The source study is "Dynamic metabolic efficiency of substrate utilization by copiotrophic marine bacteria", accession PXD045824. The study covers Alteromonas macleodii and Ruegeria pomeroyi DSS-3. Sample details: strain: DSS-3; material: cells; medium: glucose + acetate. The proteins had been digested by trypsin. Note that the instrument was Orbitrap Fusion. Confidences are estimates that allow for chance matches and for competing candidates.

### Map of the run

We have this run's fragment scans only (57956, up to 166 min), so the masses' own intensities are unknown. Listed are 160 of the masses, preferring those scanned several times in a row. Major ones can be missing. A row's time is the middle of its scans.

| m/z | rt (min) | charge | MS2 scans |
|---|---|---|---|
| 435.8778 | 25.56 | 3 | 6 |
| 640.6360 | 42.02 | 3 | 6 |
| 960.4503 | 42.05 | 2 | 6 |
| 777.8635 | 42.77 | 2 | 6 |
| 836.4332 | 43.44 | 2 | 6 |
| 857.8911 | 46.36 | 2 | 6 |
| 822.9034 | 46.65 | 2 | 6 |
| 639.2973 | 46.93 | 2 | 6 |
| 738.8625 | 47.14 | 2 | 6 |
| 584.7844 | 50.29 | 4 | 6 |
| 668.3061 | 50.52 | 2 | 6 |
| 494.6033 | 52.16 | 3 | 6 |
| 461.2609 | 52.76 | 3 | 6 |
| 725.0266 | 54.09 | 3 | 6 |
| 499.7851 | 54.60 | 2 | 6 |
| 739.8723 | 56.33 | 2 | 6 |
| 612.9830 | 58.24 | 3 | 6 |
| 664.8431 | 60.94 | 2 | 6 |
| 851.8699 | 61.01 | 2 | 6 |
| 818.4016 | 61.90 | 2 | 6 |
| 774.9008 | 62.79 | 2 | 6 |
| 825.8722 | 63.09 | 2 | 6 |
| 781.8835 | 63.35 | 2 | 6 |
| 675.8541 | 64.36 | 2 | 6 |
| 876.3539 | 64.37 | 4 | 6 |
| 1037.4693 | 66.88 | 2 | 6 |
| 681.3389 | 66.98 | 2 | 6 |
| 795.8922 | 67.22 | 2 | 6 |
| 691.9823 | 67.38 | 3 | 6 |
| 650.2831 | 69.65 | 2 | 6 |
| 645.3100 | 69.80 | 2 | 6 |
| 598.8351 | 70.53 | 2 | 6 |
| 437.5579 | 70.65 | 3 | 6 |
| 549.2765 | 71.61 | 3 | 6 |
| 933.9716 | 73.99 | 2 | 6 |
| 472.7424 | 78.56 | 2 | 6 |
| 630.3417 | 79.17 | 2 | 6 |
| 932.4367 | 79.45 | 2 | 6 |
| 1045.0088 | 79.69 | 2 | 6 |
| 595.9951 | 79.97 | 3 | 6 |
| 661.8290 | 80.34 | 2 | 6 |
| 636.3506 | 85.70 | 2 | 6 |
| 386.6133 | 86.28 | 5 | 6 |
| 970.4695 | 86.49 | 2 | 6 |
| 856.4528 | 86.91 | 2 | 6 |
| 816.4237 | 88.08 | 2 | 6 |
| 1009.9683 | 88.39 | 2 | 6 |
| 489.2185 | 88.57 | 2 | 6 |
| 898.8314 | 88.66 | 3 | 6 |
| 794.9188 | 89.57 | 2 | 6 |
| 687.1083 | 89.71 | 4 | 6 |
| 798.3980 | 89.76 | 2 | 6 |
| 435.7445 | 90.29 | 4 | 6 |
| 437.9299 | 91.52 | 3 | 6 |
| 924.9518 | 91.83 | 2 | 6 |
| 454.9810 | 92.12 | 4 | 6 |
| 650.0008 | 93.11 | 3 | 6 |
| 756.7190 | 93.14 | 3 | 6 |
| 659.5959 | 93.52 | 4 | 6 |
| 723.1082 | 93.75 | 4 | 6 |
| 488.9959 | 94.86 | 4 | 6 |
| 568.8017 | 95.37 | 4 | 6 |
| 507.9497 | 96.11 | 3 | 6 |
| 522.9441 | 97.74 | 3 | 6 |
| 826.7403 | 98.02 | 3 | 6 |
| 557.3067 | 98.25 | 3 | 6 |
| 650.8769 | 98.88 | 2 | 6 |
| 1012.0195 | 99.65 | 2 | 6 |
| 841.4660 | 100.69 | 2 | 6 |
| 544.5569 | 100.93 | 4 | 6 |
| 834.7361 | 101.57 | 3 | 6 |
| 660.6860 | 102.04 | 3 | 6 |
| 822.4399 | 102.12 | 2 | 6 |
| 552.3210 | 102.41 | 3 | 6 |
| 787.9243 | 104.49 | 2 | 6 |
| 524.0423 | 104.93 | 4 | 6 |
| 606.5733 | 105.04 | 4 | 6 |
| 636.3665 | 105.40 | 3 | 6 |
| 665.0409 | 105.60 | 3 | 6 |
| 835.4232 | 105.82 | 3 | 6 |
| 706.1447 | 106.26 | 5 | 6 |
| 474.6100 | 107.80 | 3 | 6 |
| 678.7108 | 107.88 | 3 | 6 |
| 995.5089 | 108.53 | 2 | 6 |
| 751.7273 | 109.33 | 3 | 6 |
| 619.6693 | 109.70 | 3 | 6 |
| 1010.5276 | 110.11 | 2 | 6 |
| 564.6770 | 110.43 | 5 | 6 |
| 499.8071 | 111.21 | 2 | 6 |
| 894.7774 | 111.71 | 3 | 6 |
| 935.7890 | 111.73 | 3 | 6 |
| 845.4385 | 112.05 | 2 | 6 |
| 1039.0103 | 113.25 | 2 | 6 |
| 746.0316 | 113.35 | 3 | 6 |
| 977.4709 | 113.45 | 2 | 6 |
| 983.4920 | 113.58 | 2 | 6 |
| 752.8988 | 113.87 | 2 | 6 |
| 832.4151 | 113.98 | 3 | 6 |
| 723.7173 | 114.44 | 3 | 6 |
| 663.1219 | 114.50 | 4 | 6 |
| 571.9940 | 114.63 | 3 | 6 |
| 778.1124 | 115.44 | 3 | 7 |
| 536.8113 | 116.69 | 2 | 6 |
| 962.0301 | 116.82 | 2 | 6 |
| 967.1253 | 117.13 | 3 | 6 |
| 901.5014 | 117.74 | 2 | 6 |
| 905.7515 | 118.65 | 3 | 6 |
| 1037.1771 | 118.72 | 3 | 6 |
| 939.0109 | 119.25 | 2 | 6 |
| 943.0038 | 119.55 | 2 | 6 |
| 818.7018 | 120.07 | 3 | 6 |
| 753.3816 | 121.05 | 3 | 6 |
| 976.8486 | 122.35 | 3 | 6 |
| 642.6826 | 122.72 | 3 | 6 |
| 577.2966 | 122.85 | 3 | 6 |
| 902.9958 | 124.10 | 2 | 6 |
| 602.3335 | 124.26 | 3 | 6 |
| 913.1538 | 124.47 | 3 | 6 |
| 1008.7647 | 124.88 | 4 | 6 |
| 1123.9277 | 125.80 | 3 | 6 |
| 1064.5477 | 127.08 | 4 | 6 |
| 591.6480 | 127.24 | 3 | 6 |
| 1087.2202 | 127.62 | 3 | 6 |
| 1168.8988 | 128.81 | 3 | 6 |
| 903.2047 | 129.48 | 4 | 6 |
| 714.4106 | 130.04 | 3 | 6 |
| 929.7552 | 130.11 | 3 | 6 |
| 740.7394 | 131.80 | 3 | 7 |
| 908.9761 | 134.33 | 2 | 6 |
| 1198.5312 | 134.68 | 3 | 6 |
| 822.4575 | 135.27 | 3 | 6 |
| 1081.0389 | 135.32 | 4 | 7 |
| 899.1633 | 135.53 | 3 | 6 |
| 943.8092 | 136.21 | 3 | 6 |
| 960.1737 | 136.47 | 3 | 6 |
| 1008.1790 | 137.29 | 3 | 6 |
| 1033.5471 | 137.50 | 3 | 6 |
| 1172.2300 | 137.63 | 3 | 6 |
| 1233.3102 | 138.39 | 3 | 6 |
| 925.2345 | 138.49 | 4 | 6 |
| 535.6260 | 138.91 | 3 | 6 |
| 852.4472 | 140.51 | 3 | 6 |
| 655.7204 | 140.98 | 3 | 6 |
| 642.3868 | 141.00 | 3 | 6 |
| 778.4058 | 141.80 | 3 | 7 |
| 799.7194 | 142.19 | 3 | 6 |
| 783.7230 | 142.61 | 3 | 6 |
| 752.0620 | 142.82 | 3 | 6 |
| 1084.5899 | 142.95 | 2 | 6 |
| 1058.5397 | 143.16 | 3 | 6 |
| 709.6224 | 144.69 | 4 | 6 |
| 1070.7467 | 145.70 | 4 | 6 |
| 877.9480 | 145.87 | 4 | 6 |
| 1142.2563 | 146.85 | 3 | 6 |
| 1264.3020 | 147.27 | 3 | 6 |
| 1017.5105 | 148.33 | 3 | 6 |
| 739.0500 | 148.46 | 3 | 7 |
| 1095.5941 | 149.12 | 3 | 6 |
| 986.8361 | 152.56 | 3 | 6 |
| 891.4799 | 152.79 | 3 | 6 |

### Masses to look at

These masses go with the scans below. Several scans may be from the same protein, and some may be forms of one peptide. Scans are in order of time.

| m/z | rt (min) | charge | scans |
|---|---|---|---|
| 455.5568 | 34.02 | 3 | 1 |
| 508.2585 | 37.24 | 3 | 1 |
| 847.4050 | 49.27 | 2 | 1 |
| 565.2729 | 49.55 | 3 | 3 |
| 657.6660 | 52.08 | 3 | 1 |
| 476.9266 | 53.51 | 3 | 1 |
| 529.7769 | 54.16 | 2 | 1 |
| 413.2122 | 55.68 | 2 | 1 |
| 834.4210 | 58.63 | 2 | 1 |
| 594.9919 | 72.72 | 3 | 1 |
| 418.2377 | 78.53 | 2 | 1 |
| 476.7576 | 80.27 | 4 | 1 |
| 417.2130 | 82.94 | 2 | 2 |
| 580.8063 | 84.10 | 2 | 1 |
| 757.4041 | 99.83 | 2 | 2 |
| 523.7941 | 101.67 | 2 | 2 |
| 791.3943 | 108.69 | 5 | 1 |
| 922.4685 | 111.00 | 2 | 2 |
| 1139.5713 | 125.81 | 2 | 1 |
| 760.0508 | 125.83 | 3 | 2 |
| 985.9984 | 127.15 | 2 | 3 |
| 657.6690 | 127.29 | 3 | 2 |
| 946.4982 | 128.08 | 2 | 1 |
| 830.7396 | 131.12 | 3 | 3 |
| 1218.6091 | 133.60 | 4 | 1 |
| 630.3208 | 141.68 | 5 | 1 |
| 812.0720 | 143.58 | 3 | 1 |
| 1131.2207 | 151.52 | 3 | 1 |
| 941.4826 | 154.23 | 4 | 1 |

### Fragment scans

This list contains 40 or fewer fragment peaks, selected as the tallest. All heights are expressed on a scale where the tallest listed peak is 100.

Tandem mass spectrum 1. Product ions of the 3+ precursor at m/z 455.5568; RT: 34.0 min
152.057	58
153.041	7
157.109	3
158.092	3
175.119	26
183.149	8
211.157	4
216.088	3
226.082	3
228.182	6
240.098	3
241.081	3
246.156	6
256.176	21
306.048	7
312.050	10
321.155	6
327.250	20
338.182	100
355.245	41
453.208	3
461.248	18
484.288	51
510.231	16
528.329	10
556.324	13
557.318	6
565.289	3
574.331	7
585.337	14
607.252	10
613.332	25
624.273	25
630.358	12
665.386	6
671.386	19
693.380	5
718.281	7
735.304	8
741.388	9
Potential peptides:
1. RVVEEQNGDYR | very strong, 99%
Fragment assignments: 157.109 [y(1)-H2O], 158.092 [y(1)-NH3], 175.119 [y(1)], 228.182 [a(2)], 256.176 [b(2)], 321.155 [y(2)-NH3], 327.250 [a(3)], 338.182 [y(2)], 355.245 [b(3)], 453.208 [y(3)], 484.288 [b(4)], 510.231 [y(4)], 585.337 [a(5)], 607.252 [y(5)-NH3], 613.332 [b(5)], 624.273 [y(5)], 735.304 [y(6)-NH3], 741.388 [b(6)]
Likely also present: RQGTLHPISQAR/3 at m/z 455.26, with 246.156 [y(2)], 461.248 [y(4)], 556.324 [b(5)], 574.331 [y(5)], 671.386 [y(6)], 693.380 [b(6)]

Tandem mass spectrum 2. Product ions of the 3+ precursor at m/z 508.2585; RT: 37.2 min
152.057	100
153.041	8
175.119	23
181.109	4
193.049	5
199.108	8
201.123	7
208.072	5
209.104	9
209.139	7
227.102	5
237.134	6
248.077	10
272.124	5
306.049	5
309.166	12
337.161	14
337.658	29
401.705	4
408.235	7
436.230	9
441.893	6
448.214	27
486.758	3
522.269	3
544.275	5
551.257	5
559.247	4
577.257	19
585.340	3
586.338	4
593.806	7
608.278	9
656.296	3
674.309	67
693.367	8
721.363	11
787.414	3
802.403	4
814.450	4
Potential peptides:
1. GAAHVDGLKPEGTDR | very strong, 99%
Fragment assignments: 175.119 [y(1)], 181.109 [internal-AH-CO], 199.108 [internal-PE-CO], 209.104 [internal-AH], 209.139 [internal-HV-CO], 227.102 [internal-PE], 237.134 [internal-HV], 272.124 [internal-VDG], 309.166 [a(4)], 337.161 [b(4)], 337.658 [y(6)++], 401.705 [y(7)++], 408.235 [a(5)], 436.230 [b(5)], 441.893 [y(12)+++], 448.214 [y(4)], 486.758 [y(9)++], 544.275 [y(10)++], 551.257 [b(6)], 559.247 [y(5)-H2O], 577.257 [y(5)], 593.806 [y(11)++], 608.278 [b(7)], 656.296 [y(6)-H2O], 674.309 [y(6)], 693.367 [a(8)], 721.363 [b(8)], 802.403 [y(7)]

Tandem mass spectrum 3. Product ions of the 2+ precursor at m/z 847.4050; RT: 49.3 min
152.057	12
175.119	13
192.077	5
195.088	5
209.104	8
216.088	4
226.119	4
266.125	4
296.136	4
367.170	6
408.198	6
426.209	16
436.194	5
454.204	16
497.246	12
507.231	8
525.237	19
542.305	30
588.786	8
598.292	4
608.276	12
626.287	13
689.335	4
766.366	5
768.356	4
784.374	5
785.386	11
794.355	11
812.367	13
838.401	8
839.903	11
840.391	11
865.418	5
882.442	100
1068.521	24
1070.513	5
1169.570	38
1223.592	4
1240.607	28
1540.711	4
Potential peptides:
1. GTTGHATWPGGEPQAAR | very strong, 99%
Fragment assignments: 175.119 [y(1)], 195.088 [internal-GH], 209.104 [internal-HA], 226.119 [internal-PQ], 266.125 [internal-GHA], 296.136 [internal-TGH], 367.170 [internal-TGHA], 426.209 [a(5)], 436.194 [b(5)-H2O], 454.204 [b(5)], 497.246 [a(6)], 507.231 [b(6)-H2O], 525.237 [b(6)], 542.305 [y(5)], 598.292 [a(7)], 608.276 [b(7)-H2O], 626.287 [b(7)], 689.335 [y(13)++], 768.356 [y(8)-NH3], 784.374 [a(8)], 785.386 [y(8)], 794.355 [b(8)-H2O], 812.367 [b(8)], 838.401 [precursor-H2O++], 865.418 [y(9)-NH3], 882.442 [y(9)], 1068.521 [y(10)], 1169.570 [y(11)], 1240.607 [y(12)]

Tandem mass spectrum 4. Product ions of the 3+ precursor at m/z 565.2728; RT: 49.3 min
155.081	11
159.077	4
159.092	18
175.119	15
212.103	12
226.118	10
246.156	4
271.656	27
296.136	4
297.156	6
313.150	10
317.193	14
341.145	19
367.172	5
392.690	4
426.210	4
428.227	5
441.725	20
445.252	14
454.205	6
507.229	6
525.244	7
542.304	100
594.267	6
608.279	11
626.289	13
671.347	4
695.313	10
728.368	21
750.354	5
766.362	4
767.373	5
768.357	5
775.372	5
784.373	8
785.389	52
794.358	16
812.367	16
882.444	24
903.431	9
The same neutral mass as scan 3, in a different charge state and at about the same time. Recurring here: scan 3's b(5), b(6), b(7), b(8), y(1), y(5), y(8) and y(9).
Potential peptides:
1. GTTGHATWPGGEPQAAR | very strong, 99%
Fragment assignments: 155.081 [internal-PG], 159.077 [b(2)], 159.092 [W immonium], 175.119 [y(1)], 212.103 [internal-PGG], 226.118 [internal-PQ], 246.156 [y(2)], 271.656 [y(5)++], 296.136 [internal-TGH], 297.156 [internal-PQA], 317.193 [y(3)], 341.145 [internal-PGGE], 367.172 [internal-TGHA], 426.210 [a(5)], 428.227 [y(4)-NH3], 441.725 [y(9)++], 445.252 [y(4)], 454.205 [b(5)], 507.229 [b(6)-H2O], 525.244 [b(6)], 542.304 [y(5)], 608.279 [b(7)-H2O], 626.289 [b(7)], 671.347 [y(6)], 728.368 [y(7)], 767.373 [y(8)-H2O], 784.373 [a(8)], 785.389 [y(8)], 794.358 [b(8)-H2O], 812.367 [b(8)], 882.444 [y(9)]

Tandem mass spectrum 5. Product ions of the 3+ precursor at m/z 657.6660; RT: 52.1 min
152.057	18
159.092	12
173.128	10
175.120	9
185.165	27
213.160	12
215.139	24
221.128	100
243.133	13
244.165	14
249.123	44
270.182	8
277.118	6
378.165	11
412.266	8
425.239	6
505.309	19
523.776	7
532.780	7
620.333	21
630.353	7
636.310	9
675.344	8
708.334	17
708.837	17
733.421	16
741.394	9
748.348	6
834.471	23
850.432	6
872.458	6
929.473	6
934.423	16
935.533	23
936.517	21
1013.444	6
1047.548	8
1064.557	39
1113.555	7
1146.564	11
Potential peptides:
1. EILSIGSGGGGGGGGGGASGGGKPK | strong, 90%
Fragment assignments: 215.139 [a(2)], 243.133 [b(2)], 244.165 [y(2)], 425.239 [b(4)-H2O], 630.353 [y(7)], 636.310 [y(18)++], 708.334 [y(20)++], 708.837 [y(20)++ iso1], 741.394 [y(9)-NH3], 872.458 [y(11)], 929.473 [y(12)]
Likely also present: TFETTLDTTRK/2 at m/z 656.84, with 249.123 [b(2)], 378.165 [b(3)], 505.309 [y(4)], 620.333 [y(5)], 733.421 [y(6)], 834.471 [y(7)], 1064.557 [y(9)]

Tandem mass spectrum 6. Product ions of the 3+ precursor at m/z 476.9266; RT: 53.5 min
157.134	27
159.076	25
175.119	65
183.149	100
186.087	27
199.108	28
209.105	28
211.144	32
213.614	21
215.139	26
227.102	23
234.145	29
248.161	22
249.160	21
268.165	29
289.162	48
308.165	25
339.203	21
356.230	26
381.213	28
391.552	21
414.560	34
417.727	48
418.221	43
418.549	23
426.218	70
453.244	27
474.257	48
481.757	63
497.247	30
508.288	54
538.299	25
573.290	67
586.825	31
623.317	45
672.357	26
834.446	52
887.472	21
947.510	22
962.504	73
Potential peptides:
1. AANPLGAGGGGKPFSK | strong, 90%
Fragment assignments: 186.087 [internal-GAG], 234.145 [y(2)], 268.165 [internal-PLG], 339.203 [internal-PLGA], 381.213 [y(3)], 391.552 [y(13)+++], 417.727 [y(9)++], 453.244 [y(10)++], 481.757 [y(11)++], 538.299 [y(12)++], 586.825 [y(13)++], 834.446 [y(9)], 887.472 [y(10)-H2O], 962.504 [y(11)]

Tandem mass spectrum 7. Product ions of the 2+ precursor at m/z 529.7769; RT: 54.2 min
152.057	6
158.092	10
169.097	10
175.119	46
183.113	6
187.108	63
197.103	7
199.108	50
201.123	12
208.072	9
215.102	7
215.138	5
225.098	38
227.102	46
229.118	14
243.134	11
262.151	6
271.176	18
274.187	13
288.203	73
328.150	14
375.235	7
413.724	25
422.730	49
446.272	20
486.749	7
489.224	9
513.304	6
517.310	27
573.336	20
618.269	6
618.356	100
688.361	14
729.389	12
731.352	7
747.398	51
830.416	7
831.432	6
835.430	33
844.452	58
Potential peptides:
1. DVPETAALSR | very strong, 99%
Fragment assignments: 158.092 [y(1)-NH3], 175.119 [y(1)], 183.113 [internal-LS-H2O], 187.108 [a(2)], 199.108 [internal-PE-CO], 201.123 [internal-LS], 215.102 [b(2)], 227.102 [internal-PE], 262.151 [y(2)], 328.150 [internal-PET], 375.235 [y(3)], 413.724 [y(8)-H2O++], 422.730 [y(8)++], 446.272 [y(4)], 517.310 [y(5)], 618.356 [y(6)], 729.389 [y(7)-H2O], 747.398 [y(7)], 844.452 [y(8)]
Likely also present: VEVLEGPC[Carbamidomethyl]R/2 at m/z 529.77, with 229.118 [b(2)], 489.224 [y(4)], 618.269 [y(5)], 731.352 [y(6)], 830.416 [y(7)]

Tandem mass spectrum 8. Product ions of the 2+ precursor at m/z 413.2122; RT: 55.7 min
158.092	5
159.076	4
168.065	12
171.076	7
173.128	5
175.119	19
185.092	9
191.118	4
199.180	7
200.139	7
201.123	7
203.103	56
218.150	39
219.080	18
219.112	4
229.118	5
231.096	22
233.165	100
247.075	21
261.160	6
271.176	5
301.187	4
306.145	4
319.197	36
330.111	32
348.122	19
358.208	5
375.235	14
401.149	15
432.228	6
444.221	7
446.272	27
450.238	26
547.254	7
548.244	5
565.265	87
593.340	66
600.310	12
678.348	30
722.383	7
Potential peptides:
1. FIDMTAK | very strong, 99%
Fragment assignments: 200.139 [y(2)-H2O], 201.123 [y(2)-NH3], 218.150 [y(2)], 219.080 [internal-DM-CO], 229.118 [internal-ID], 233.165 [a(2)], 247.075 [internal-DM], 261.160 [b(2)], 301.187 [y(3)-H2O], 319.197 [y(3)], 330.111 [internal-DMT-H2O], 348.122 [internal-DMT], 432.228 [y(4)-H2O], 450.238 [y(4)], 547.254 [y(5)-H2O], 548.244 [y(5)-NH3], 565.265 [y(5)], 678.348 [y(6)]
Likely also present: TEFASLR/2 at m/z 412.22, with 175.119 [y(1)], 231.096 [b(2)], 375.235 [y(3)], 446.272 [y(4)], 593.340 [y(5)], 722.383 [y(6)]

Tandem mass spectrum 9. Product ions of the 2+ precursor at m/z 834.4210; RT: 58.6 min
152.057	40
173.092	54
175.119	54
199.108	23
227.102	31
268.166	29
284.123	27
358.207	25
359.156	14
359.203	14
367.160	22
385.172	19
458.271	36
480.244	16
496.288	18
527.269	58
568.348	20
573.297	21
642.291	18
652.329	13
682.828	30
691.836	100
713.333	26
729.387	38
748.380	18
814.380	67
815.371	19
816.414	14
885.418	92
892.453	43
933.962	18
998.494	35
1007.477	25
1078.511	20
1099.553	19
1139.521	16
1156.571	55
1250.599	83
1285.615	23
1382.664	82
Potential peptides:
1. ATLPEGTLATADSGAHR | very strong, 99%
Fragment assignments: 173.092 [b(2)], 175.119 [y(1)], 199.108 [internal-PE-CO], 227.102 [internal-PE], 268.166 [b(3)-H2O], 284.123 [internal-PEG], 359.156 [internal-ATAD], 385.172 [internal-PEGT], 527.269 [y(5)], 642.291 [y(6)], 652.329 [b(7)-H2O], 682.828 [y(14)-H2O++], 691.836 [y(14)++], 713.333 [y(7)], 748.380 [y(15)++], 814.380 [y(8)], 885.418 [y(9)], 998.494 [y(10)], 1099.553 [y(11)], 1156.571 [y(12)], 1382.664 [y(14)]

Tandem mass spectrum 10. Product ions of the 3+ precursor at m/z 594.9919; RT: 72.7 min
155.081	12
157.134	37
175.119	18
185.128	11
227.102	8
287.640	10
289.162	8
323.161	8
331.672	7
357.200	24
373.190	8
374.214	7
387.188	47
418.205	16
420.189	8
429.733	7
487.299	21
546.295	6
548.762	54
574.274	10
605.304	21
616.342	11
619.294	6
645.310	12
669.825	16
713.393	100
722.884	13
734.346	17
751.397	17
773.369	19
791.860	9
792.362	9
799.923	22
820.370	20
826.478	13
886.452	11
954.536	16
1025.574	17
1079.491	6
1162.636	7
Potential peptides:
1. AIPGPANHAQIPELAQR | very strong, 99%
Fragment assignments: 155.081 [internal-PG], 157.134 [a(2)], 175.119 [y(1)], 185.128 [b(2)], 227.102 [internal-PE], 357.200 [y(6)++], 374.214 [y(3)], 487.299 [y(4)], 574.274 [internal-PGPANH], 616.342 [y(5)], 619.294 [internal-PANHAQ], 713.393 [y(6)], 722.884 [y(13)++], 751.397 [y(14)++], 799.923 [y(15)++], 826.478 [y(7)], 954.536 [y(8)], 1025.574 [y(9)], 1162.636 [y(10)]

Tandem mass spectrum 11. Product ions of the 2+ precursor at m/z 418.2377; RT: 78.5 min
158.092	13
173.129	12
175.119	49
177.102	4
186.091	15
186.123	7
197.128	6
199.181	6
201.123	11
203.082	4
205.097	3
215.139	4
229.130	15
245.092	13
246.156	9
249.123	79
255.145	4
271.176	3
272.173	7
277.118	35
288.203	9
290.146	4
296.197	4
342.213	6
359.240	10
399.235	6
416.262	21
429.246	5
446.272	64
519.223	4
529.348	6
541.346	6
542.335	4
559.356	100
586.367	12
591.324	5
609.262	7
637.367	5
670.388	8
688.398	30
Potential peptides:
1. FEISLAR | very strong, 99%
Fragment assignments: 158.092 [y(1)-NH3], 173.129 [internal-IS-CO], 175.119 [y(1)], 201.123 [internal-IS], 229.130 [y(2)-NH3], 246.156 [y(2)], 249.123 [a(2)], 271.176 [y(5)-H2O++], 277.118 [b(2)], 342.213 [y(3)-NH3], 359.240 [y(3)], 429.246 [y(4)-NH3], 446.272 [y(4)], 541.346 [y(5)-H2O], 542.335 [y(5)-NH3], 559.356 [y(5)], 670.388 [y(6)-H2O], 688.398 [y(6)]
Likely also present: GKMSDFGLQLR/3 at m/z 417.89, with 186.123 [b(2)], 288.203 [y(2)], 416.262 [y(3)], 519.223 [b(5)], 529.348 [y(4)], 586.367 [y(5)]

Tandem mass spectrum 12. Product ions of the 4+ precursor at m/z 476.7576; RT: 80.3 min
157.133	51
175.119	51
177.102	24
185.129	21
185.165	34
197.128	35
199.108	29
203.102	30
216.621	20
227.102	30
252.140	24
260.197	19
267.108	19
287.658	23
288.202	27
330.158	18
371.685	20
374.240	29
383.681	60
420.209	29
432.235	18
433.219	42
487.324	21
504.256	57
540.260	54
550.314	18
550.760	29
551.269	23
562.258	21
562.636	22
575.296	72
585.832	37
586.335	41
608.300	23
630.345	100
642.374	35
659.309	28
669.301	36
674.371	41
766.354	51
Potential peptides:
1. QALHAAVLGFEHPLSGEK | weak, 60%
Fragment assignments: 216.621 [b(4)-H2O++], 252.140 [b(5)-H2O++], 287.658 [b(6)-H2O++], 420.209 [y(4)], 432.235 [b(4)-H2O], 433.219 [b(4)-NH3], 504.256 [b(5)-NH3], 575.296 [b(6)-NH3], 630.345 [y(6)], 674.371 [b(7)-NH3]

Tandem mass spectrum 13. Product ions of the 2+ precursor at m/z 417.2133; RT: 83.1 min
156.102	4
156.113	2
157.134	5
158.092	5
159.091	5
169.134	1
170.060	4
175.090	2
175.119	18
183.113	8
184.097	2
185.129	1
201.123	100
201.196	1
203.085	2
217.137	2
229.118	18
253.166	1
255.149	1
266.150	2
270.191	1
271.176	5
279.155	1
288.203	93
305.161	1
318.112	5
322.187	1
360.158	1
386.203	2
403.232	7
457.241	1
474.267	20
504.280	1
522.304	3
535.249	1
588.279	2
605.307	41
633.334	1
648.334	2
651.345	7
Potential peptides:
1. DLMADLR | very strong, 99%
Fragment assignments: 158.092 [y(1)-NH3], 175.090 [internal-MA-CO], 175.119 [y(1)], 201.123 [a(2)], 203.085 [internal-MA], 229.118 [b(2)], 270.191 [y(2)-H2O], 271.176 [y(2)-NH3], 288.203 [y(2)], 318.112 [internal-MAD], 360.158 [b(3)], 386.203 [y(3)-NH3], 403.232 [y(3)], 457.241 [y(4)-NH3], 474.267 [y(4)], 588.279 [y(5)-NH3], 605.307 [y(5)]

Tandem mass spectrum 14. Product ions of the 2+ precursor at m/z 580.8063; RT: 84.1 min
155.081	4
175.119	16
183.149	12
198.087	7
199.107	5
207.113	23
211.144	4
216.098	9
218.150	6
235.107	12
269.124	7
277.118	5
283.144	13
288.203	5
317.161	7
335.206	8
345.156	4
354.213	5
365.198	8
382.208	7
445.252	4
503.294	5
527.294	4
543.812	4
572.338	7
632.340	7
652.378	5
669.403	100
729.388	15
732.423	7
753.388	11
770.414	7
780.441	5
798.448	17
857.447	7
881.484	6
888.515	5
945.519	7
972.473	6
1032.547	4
Potential peptides:
1. GASFEPGNILR | very strong, 99%
Fragment assignments: 155.081 [internal-PG], 175.119 [y(1)], 198.087 [b(3)-H2O], 207.113 [internal-SF-CO], 216.098 [b(3)], 235.107 [internal-SF], 269.124 [internal-PGN], 277.118 [internal-FE], 288.203 [y(2)], 335.206 [y(6)++], 345.156 [b(4)-H2O], 382.208 [internal-PGNI], 652.378 [y(6)-NH3], 669.403 [y(6)], 780.441 [y(7)-H2O], 798.448 [y(7)], 945.519 [y(8)], 1032.547 [y(9)]

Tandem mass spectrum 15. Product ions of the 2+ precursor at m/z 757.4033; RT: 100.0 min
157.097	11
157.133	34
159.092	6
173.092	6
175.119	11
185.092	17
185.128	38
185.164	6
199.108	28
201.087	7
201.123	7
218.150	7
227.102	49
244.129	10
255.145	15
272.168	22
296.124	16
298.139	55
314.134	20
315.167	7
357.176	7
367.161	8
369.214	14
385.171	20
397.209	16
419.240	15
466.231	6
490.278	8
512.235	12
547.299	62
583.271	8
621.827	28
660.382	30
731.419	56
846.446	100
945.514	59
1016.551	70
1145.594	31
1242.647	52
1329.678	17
Potential peptides:
1. ALSPEAVDAIGAFPR | very strong, 99%
Fragment assignments: 157.097 [internal-SP-CO], 157.133 [a(2)], 173.092 [internal-EA-CO], 175.119 [y(1)], 185.092 [internal-SP], 185.128 [b(2)], 199.108 [internal-PE-CO], 201.087 [internal-EA], 201.123 [internal-LS], 227.102 [internal-PE], 255.145 [y(2)-NH3], 296.124 [internal-SPE-H2O], 298.139 [internal-PEA], 314.134 [internal-SPE], 357.176 [internal-AVDA], 369.214 [b(4)], 385.171 [internal-SPEA], 397.209 [internal-PEAV], 419.240 [y(3)], 490.278 [y(4)], 512.235 [internal-PEAVD], 547.299 [y(5)], 583.271 [internal-PEAVDA], 621.827 [y(12)++], 660.382 [y(6)], 731.419 [y(7)], 846.446 [y(8)], 945.514 [y(9)], 1016.551 [y(10)], 1145.594 [y(11)], 1329.678 [y(13)]

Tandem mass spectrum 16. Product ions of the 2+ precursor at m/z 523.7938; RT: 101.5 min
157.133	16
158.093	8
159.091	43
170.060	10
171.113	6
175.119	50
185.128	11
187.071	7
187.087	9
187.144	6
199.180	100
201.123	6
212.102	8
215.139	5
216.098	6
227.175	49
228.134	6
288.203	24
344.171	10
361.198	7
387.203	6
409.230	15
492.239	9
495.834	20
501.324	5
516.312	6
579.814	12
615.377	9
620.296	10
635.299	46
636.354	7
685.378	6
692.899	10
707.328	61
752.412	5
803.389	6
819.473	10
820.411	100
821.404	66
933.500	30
Potential peptides:
1. ILLSQMWR | very strong, 99%
Fragment assignments: 158.093 [y(1)-NH3], 159.091 [W immonium], 175.119 [y(1)], 199.180 [a(2)], 201.123 [internal-LS], 216.098 [internal-SQ], 227.175 [b(2)], 344.171 [y(2)-NH3], 361.198 [y(2)], 492.239 [y(3)], 620.296 [y(4)], 707.328 [y(5)], 803.389 [y(6)-NH3], 820.411 [y(6)], 933.500 [y(7)]

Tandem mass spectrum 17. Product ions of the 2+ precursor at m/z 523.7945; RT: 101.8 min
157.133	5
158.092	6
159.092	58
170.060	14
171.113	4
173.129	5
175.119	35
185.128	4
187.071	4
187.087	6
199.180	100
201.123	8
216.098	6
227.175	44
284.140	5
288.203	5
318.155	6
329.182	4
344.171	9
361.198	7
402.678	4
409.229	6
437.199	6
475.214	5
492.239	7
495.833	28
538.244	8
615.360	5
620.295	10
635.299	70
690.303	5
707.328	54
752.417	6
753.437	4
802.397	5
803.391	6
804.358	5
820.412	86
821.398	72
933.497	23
Same precursor as scan 16 and at about the same time. The peaks in common include that scan's b(2), y(1), y(2), y(3), y(4), y(5), y(6) and y(7).
Potential peptides:
1. ILLSQMWR | very strong, 99%
Fragment assignments: 158.092 [y(1)-NH3], 159.092 [W immonium], 173.129 [internal-LS-CO], 175.119 [y(1)], 199.180 [a(2)], 201.123 [internal-LS], 216.098 [internal-SQ], 227.175 [b(2)], 329.182 [internal-LSQ], 344.171 [y(2)-NH3], 361.198 [y(2)], 475.214 [y(3)-NH3], 492.239 [y(3)], 620.295 [y(4)], 690.303 [y(5)-NH3], 707.328 [y(5)], 802.397 [y(6)-H2O], 803.391 [y(6)-NH3], 820.412 [y(6)], 933.497 [y(7)]

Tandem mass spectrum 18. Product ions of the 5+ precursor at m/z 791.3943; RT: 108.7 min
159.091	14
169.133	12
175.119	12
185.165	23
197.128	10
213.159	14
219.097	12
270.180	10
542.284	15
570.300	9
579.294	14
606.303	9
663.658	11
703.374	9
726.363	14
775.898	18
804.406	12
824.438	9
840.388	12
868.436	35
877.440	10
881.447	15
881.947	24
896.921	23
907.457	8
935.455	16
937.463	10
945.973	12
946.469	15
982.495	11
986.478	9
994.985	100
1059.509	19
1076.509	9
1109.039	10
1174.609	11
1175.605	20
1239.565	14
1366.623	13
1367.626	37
Potential peptides: no reliable match

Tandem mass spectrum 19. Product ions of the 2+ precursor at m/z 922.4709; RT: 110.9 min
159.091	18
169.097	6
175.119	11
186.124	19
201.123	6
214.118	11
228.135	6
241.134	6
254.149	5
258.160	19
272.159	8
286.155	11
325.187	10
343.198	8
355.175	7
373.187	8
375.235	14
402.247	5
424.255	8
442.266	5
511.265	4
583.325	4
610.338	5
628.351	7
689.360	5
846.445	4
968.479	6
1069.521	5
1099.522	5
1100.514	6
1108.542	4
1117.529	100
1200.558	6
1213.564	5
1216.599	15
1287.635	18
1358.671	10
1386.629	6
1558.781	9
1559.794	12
Potential peptides:
1. WVSLAAVPAMEQADLSR | very strong, 99%
Fragment assignments: 159.091 [W immonium], 169.097 [internal-PA], 175.119 [y(1)], 201.123 [internal-SL], 254.149 [internal-SLA-H2O], 258.160 [a(2)], 272.159 [internal-SLA], 286.155 [b(2)], 343.198 [internal-SLAA], 355.175 [b(3)-H2O], 373.187 [b(3)], 375.235 [y(3)], 610.338 [b(6)-H2O], 628.351 [b(6)], 689.360 [y(6)], 1099.522 [y(10)-H2O], 1117.529 [y(10)], 1216.599 [y(11)], 1287.635 [y(12)], 1358.671 [y(13)], 1558.781 [y(15)], 1559.794 [y(15) iso1]

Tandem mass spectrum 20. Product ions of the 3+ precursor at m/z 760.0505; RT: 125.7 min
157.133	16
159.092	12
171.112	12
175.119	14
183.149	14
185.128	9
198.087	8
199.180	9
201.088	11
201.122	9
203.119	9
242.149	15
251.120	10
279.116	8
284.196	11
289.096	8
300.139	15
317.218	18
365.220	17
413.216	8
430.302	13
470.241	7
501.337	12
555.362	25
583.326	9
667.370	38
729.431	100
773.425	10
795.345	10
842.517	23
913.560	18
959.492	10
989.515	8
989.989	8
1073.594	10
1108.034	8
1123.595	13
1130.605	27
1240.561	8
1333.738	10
Potential peptides:
1. GLIQSSGLC[Carbamidomethyl]TMGC[Carbamidomethyl]ALPMAIGLK | strong, 90%
Fragment assignments: 157.133 [internal-AL-CO], 171.112 [b(2)], 185.128 [internal-AL], 242.149 [internal-IQ], 284.196 [b(3)], 289.096 [internal-GC[Carbamidomethyl]A], 300.139 [internal-PMA], 317.218 [y(3)], 365.220 [y(7)++], 430.302 [y(4)], 470.241 [internal-PMAIG], 501.337 [y(5)], 583.326 [internal-PMAIGL], 729.431 [y(7)], 842.517 [y(8)], 913.560 [y(9)], 1073.594 [y(10)], 1130.605 [y(11)]

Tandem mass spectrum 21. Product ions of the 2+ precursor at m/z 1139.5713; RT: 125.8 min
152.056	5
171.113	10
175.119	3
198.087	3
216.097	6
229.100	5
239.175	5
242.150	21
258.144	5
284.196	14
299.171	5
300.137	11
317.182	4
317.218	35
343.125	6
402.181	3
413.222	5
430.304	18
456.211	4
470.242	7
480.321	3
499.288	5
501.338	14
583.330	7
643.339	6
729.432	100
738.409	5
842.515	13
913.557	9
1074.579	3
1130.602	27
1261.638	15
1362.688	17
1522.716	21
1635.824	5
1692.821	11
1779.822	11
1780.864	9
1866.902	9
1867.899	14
Same neutral mass as scan 20, at another charge and at about the same time. The peaks in common include scan 20's b(3), y(3), y(4), y(5), y(7), y(8), y(9) and y(11).
Potential peptides:
1. GLIQSSGLC[Carbamidomethyl]TMGC[Carbamidomethyl]ALPMAIGLK | very strong, 99%
Fragment assignments: 171.113 [b(2)], 198.087 [internal-QS-H2O], 216.097 [internal-QS], 229.100 [internal-PM], 242.150 [internal-IQ], 258.144 [internal-SGL], 284.196 [b(3)], 300.137 [internal-PMA], 317.218 [y(3)], 402.181 [internal-GC[Carbamidomethyl]AL], 413.222 [internal-ALPM], 430.304 [y(4)], 470.242 [internal-PMAIG], 499.288 [b(5)], 501.338 [y(5)], 583.330 [internal-PMAIGL], 643.339 [b(7)], 729.432 [y(7)], 738.409 [b(8)-H2O], 842.515 [y(8)], 913.557 [y(9)], 1130.602 [y(11)], 1261.638 [y(12)], 1362.688 [y(13)], 1522.716 [y(14)], 1635.824 [y(15)], 1692.821 [y(16)], 1866.902 [y(18)], 1867.899 [y(18) iso1]

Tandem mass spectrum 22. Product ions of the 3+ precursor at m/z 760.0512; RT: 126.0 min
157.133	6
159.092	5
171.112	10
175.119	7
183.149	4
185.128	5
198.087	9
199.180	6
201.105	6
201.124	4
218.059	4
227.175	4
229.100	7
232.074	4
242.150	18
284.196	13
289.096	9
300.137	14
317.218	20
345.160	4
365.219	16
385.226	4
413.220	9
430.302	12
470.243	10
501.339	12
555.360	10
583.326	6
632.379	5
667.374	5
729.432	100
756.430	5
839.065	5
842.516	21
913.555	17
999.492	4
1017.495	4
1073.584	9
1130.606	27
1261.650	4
The same precursor as scan 20 and at about the same time. Recurring here: that scan's y(4), y(5), y(7), y(7)++, y(8), y(9), y(10) and y(11).
Potential peptides:
1. GLIQSSGLC[Carbamidomethyl]TMGC[Carbamidomethyl]ALPMAIGLK | very strong, 99%
Fragment assignments: 157.133 [internal-AL-CO], 171.112 [b(2)], 185.128 [internal-AL], 199.180 [internal-LI-CO], 201.105 [internal-PM-CO], 218.059 [internal-GC[Carbamidomethyl]], 227.175 [internal-LI], 229.100 [internal-PM], 232.074 [internal-C[Carbamidomethyl]A], 242.150 [internal-IQ], 284.196 [b(3)], 289.096 [internal-GC[Carbamidomethyl]A], 300.137 [internal-PMA], 317.218 [y(3)], 345.160 [internal-C[Carbamidomethyl]AL], 365.219 [y(7)++], 413.220 [internal-ALPM], 430.302 [y(4)], 470.243 [internal-PMAIG], 501.339 [y(5)], 583.326 [internal-PMAIGL], 632.379 [y(6)], 729.432 [y(7)], 756.430 [b(8)], 842.516 [y(8)], 913.555 [y(9)], 999.492 [b(10)-H2O], 1017.495 [b(10)], 1073.584 [y(10)], 1130.606 [y(11)], 1261.650 [y(12)]

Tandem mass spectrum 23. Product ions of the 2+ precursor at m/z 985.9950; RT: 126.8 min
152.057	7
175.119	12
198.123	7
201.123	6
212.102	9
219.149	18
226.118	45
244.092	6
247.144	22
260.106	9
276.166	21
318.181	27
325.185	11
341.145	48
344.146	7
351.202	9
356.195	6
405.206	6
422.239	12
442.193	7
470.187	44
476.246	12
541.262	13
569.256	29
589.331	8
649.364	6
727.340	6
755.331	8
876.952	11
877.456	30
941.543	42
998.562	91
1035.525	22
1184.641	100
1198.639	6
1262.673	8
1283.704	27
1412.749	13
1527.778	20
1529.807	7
Potential peptides:
1. AFPQDEVWGPAAIIAETR | strong, 90%
Fragment assignments: 175.119 [y(1)], 198.123 [internal-PQ-CO], 226.118 [internal-PQ], 244.092 [internal-QD], 276.166 [y(2)], 341.145 [internal-PQD], 344.146 [internal-DEV], 405.206 [y(3)], 470.187 [internal-PQDE], 476.246 [y(4)], 569.256 [internal-PQDEV], 589.331 [y(5)], 755.331 [internal-PQDEVW], 876.952 [y(16)++], 941.543 [y(9)], 998.562 [y(10)], 1184.641 [y(11)], 1283.704 [y(12)], 1412.749 [y(13)], 1527.778 [y(14)]

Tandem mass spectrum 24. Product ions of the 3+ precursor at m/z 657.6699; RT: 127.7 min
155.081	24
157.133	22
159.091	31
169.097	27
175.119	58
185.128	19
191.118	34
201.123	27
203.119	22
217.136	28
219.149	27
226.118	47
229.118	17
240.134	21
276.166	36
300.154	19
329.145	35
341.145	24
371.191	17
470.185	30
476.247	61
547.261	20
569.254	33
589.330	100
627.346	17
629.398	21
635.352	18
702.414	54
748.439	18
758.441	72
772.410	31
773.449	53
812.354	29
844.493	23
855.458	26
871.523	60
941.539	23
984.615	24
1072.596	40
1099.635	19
Same neutral mass as scan 23, at another charge. Recurring here: scan 23's y(1), y(2), y(4), y(5) and y(9).
Potential peptides:
1. AFPQDEVWGPAAIIAETR | strong, 90%
Fragment assignments: 159.091 [W immonium], 175.119 [y(1)], 191.118 [a(2)], 226.118 [internal-GPA], 240.134 [internal-PAA], 276.166 [y(2)], 341.145 [internal-PQD], 470.185 [internal-PQDE], 476.247 [y(4)], 569.254 [internal-PQDEV], 589.330 [y(5)], 702.414 [y(6)], 773.449 [y(7)], 844.493 [y(8)], 941.539 [y(9)]

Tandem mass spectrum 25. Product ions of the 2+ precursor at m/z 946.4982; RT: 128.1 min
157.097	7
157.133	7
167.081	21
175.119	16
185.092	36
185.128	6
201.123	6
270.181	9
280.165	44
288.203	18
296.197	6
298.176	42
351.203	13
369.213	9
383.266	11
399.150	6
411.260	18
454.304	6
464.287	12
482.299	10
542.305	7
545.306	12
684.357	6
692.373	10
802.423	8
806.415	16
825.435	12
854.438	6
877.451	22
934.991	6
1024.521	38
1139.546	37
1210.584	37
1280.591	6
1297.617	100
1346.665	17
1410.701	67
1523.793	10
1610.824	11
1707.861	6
Potential peptides:
1. IAPSILSADFANFGAEIR | very strong, 99%
Fragment assignments: 157.097 [internal-PS-CO], 157.133 [a(2)], 167.081 [internal-PS-H2O], 175.119 [y(1)], 185.092 [internal-PS], 185.128 [b(2)], 201.123 [internal-SI], 280.165 [internal-PSI-H2O], 288.203 [y(2)], 298.176 [internal-PSI], 351.203 [b(4)-H2O], 369.213 [b(4)], 411.260 [internal-PSIL], 454.304 [a(5)], 464.287 [b(5)-H2O], 482.299 [b(5)], 545.306 [y(5)], 692.373 [y(6)], 806.415 [y(7)], 854.438 [y(16)++], 877.451 [y(8)], 1024.521 [y(9)], 1139.546 [y(10)], 1210.584 [y(11)], 1280.591 [y(12)-NH3], 1297.617 [y(12)], 1410.701 [y(13)], 1523.793 [y(14)], 1610.824 [y(15)], 1707.861 [y(16)]

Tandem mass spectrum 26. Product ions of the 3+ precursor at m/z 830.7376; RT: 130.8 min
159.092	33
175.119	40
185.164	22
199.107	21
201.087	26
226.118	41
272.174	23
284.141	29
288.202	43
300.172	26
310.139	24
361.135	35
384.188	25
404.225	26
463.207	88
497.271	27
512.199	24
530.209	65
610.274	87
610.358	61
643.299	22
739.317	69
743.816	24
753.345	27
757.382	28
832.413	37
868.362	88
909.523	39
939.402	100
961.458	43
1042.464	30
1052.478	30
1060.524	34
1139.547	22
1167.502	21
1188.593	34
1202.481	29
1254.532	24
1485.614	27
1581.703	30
Potential peptides:
1. IWPQGTLLPTESDLAEEFGC[Carbamidomethyl]AR | very strong, 99%
Fragment assignments: 159.092 [W immonium], 175.119 [y(1)], 199.107 [internal-PT], 201.087 [internal-AE], 226.118 [internal-PQ], 272.174 [a(2)], 284.141 [internal-WP], 300.172 [b(2)], 384.188 [internal-PQGT], 463.207 [y(4)], 497.271 [internal-PQGTL], 530.209 [internal-PTESD], 610.274 [y(5)], 610.358 [internal-PQGTLL], 739.317 [y(6)], 868.362 [y(7)], 909.523 [b(8)], 939.402 [y(8)], 1052.478 [y(9)], 1167.502 [y(10)], 1254.532 [y(11)], 1581.703 [y(14)]

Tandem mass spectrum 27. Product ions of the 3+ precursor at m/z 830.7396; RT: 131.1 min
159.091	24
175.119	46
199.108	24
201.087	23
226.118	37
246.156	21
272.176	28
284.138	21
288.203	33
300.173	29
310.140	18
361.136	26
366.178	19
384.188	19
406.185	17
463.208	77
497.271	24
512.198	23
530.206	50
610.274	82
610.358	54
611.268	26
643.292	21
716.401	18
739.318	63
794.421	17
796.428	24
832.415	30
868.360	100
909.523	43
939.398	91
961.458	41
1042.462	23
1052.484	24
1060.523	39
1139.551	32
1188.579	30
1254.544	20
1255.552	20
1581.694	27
The same precursor as scan 26 and at about the same time. Recurring here: scan 26's y(4), y(5), y(6), y(7), y(8), y(9), y(11) and y(14).
Potential peptides:
1. IWPQGTLLPTESDLAEEFGC[Carbamidomethyl]AR | very strong, 99%
Fragment assignments: 159.091 [W immonium], 175.119 [y(1)], 199.108 [internal-PT], 201.087 [internal-AE], 226.118 [internal-PQ], 246.156 [y(2)], 272.176 [a(2)], 284.138 [internal-WP], 300.173 [b(2)], 384.188 [internal-PQGT], 406.185 [y(3)], 463.208 [y(4)], 497.271 [internal-PQGTL], 530.206 [internal-PTESD], 610.274 [y(5)], 610.358 [internal-PQGTLL], 643.292 [internal-PTESDL], 739.318 [y(6)], 796.428 [b(7)], 868.360 [y(7)], 909.523 [b(8)], 939.398 [y(8)], 1052.484 [y(9)], 1254.544 [y(11)], 1255.552 [y(11) iso1], 1581.694 [y(14)]

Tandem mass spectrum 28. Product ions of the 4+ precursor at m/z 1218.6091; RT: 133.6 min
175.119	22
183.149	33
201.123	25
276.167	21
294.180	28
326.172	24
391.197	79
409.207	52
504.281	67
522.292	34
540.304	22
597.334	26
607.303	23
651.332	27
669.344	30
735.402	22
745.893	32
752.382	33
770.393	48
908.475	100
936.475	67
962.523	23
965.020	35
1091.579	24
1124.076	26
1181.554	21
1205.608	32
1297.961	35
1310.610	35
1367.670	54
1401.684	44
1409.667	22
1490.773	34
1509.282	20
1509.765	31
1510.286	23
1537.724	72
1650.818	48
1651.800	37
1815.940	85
Potential peptides: unknown

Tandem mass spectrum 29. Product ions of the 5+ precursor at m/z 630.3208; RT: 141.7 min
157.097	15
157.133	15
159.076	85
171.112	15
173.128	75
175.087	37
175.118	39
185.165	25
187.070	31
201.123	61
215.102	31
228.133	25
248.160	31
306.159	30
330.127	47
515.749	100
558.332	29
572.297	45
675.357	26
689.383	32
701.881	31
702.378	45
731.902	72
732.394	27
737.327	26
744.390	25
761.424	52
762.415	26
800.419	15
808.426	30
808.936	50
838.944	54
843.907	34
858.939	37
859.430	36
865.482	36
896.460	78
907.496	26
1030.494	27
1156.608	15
Potential peptides: unidentified

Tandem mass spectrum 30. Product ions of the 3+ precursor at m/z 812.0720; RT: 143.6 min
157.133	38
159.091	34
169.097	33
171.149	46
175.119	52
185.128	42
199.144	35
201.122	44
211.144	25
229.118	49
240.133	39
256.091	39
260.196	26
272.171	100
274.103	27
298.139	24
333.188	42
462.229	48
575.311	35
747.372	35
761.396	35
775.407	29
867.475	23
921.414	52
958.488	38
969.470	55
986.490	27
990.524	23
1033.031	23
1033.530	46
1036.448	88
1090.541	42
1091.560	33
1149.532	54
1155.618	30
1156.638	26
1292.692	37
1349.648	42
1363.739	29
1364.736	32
Potential peptides:
1. VVESFGQPAAVSLIDC[Carbamidomethyl]WLETGR | very strong, 99%
Fragment assignments: 159.091 [W immonium], 169.097 [internal-PA], 171.149 [a(2)], 175.119 [y(1)], 199.144 [b(2)], 201.122 [internal-SL], 229.118 [internal-VE], 240.133 [internal-PAA], 333.188 [y(3)], 462.229 [y(4)], 575.311 [y(5)], 747.372 [b(7)], 761.396 [y(6)], 921.414 [y(7)], 969.470 [b(10)-NH3], 986.490 [b(10)], 1036.448 [y(8)], 1149.532 [y(9)], 1349.648 [y(11)]

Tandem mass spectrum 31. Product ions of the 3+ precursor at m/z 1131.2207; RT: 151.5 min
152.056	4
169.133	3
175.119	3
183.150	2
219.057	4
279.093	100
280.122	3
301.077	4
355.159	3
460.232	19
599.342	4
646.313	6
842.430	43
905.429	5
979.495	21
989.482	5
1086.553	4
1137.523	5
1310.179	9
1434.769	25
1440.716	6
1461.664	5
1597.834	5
Potential peptides: unassigned
Seems to contain ions of: MTPEQWHQVIDTNLTGVFNTVHPVWPGMR/3 at m/z 1130.89, with 175.119 [y(1)], 460.232 [y(4)], 646.313 [y(5)], 842.430 [y(7)], 979.495 [y(8)], 1440.716 [y(12)]

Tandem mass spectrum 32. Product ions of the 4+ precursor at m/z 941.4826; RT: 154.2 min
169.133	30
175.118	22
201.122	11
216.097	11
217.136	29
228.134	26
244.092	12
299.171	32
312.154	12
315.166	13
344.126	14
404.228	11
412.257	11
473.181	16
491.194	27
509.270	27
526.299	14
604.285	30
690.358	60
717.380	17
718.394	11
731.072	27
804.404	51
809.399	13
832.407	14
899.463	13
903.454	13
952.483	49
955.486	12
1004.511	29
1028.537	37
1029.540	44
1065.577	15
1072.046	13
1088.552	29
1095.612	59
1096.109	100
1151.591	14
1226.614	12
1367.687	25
Potential peptides:
1. AGVALNPGTPAESVAHLLDLTDLIC[Carbamidomethyl]VMTVNPGFGGQK | strong, 90%
Fragment assignments: 228.134 [b(3)], 299.171 [b(4)], 315.166 [y(3)-NH3], 412.257 [b(5)], 509.270 [b(6)-NH3], 526.299 [b(6)], 690.358 [y(7)], 804.404 [y(8)], 903.454 [y(9)], 955.486 [b(20)-NH3++], 1004.511 [y(10)], 1028.537 [y(29)+++], 1072.046 [b(22)++]

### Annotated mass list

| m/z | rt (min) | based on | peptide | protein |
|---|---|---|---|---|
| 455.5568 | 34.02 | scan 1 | RVVEEQNGDYR | Transcriptional regulator, GntR family (Q5LTP4) |
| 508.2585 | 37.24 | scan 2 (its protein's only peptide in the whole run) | GAAHVDGLKPEGTDR | Phytanoyl-CoA dioxygenase (Q5LQX9) (rests on one peptide) |
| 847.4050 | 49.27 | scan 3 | GTTGHATWPGGEPQAAR | Acetolactate synthase, catabolic, putative (Q5LPG3) |
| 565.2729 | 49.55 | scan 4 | GTTGHATWPGGEPQAAR | Acetolactate synthase, catabolic, putative (Q5LPG3) |
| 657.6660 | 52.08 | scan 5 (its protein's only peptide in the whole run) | EILSIGSGGGGGGGGGGASGGGKPK | R body protein RebB-like protein (Q5LKI8) (rests on one peptide) |
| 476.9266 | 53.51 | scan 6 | AANPLGAGGGGKPFSK | SPO3827 |
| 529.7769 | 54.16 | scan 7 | DVPETAALSR | rluD |
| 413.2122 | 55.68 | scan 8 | FIDMTAK | rpe |
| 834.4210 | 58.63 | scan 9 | ATLPEGTLATADSGAHR | Acetolactate synthase, catabolic, putative (Q5LPG3) |
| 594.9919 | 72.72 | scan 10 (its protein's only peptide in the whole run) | AIPGPANHAQIPELAQR | Glutathione S-transferase, putative (Q5LVY2) (rests on one peptide) |
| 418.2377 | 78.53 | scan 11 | FEISLAR | Transcriptional regulator, GntR family (Q5LTP4) |
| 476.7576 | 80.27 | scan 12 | QALHAAVLGFEHPLSGEK (uncertain) | rluD, if the peptide is right |
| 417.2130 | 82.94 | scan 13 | DLMADLR | SPO3827 |
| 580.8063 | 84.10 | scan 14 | GASFEPGNILR | rluD |
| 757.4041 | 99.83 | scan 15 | ALSPEAVDAIGAFPR | rluD |
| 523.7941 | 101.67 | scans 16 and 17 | ILLSQMWR | Acetolactate synthase, catabolic, putative (Q5LPG3) |
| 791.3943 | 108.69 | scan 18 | unlabelled | - |
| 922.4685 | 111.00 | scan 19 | WVSLAAVPAMEQADLSR | Transcriptional regulator, GntR family (Q5LTP4) |
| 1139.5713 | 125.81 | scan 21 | GLIQSSGLC[Carbamidomethyl]TMGC[Carbamidomethyl]ALPMAIGLK | Acetolactate synthase, catabolic, putative (Q5LPG3) |
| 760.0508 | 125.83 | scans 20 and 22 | GLIQSSGLC[Carbamidomethyl]TMGC[Carbamidomethyl]ALPMAIGLK | Acetolactate synthase, catabolic, putative (Q5LPG3) |
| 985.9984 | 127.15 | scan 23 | AFPQDEVWGPAAIIAETR | Acetolactate synthase, catabolic, putative (Q5LPG3) |
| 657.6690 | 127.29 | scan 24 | AFPQDEVWGPAAIIAETR | Acetolactate synthase, catabolic, putative (Q5LPG3) |
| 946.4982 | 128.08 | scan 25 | IAPSILSADFANFGAEIR | rpe |
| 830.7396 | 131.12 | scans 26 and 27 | IWPQGTLLPTESDLAEEFGC[Carbamidomethyl]AR | Transcriptional regulator, GntR family (Q5LTP4) |
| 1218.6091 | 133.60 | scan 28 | unlabelled | - |
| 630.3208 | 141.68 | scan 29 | unlabelled | - |
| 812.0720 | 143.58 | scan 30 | VVESFGQPAAVSLIDC[Carbamidomethyl]WLETGR | rluD |
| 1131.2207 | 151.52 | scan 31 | unlabelled | - |
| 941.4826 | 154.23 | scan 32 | AGVALNPGTPAESVAHLLDLTDLIC[Carbamidomethyl]VMTVNPGFGGQK | rpe |

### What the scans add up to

- Scans 1, 11, 19, 26 and 27: 4 peptides of Transcriptional regulator, GntR family (SPO1369, Q5LTP4). These scans cover residues 24-45, 81-98 and 145-161 of its 233 residues.
- Scans 3, 4, 9, 16, 17, 20, 21, 22, 23 and 24: 5 peptides of Acetolactate synthase, catabolic, putative (SPO2885, Q5LPG3). These scans cover residues 331-347, 353-395 and 401-422 of its 539 residues.
- Scans 6 and 13: 2 peptides of UPF0178 protein SPO3827 (SPO3827, Q5LLU4). These scans cover residues 109-131 of its 154 residues.
- Scans 7, 14, 15 and 30: 4 peptides of Pseudouridine synthase (rluD, Q5LTK6). These scans cover residues 25-34, 196-206, 237-258 and 289-303 of its 342 residues. Scan 12 may belong here too.
- Scans 8, 25 and 32: 3 peptides of Ribulose-phosphate 3-epimerase (rpe, Q5LVC3). These scans cover residues 9-26 and 115-158 of its 229 residues.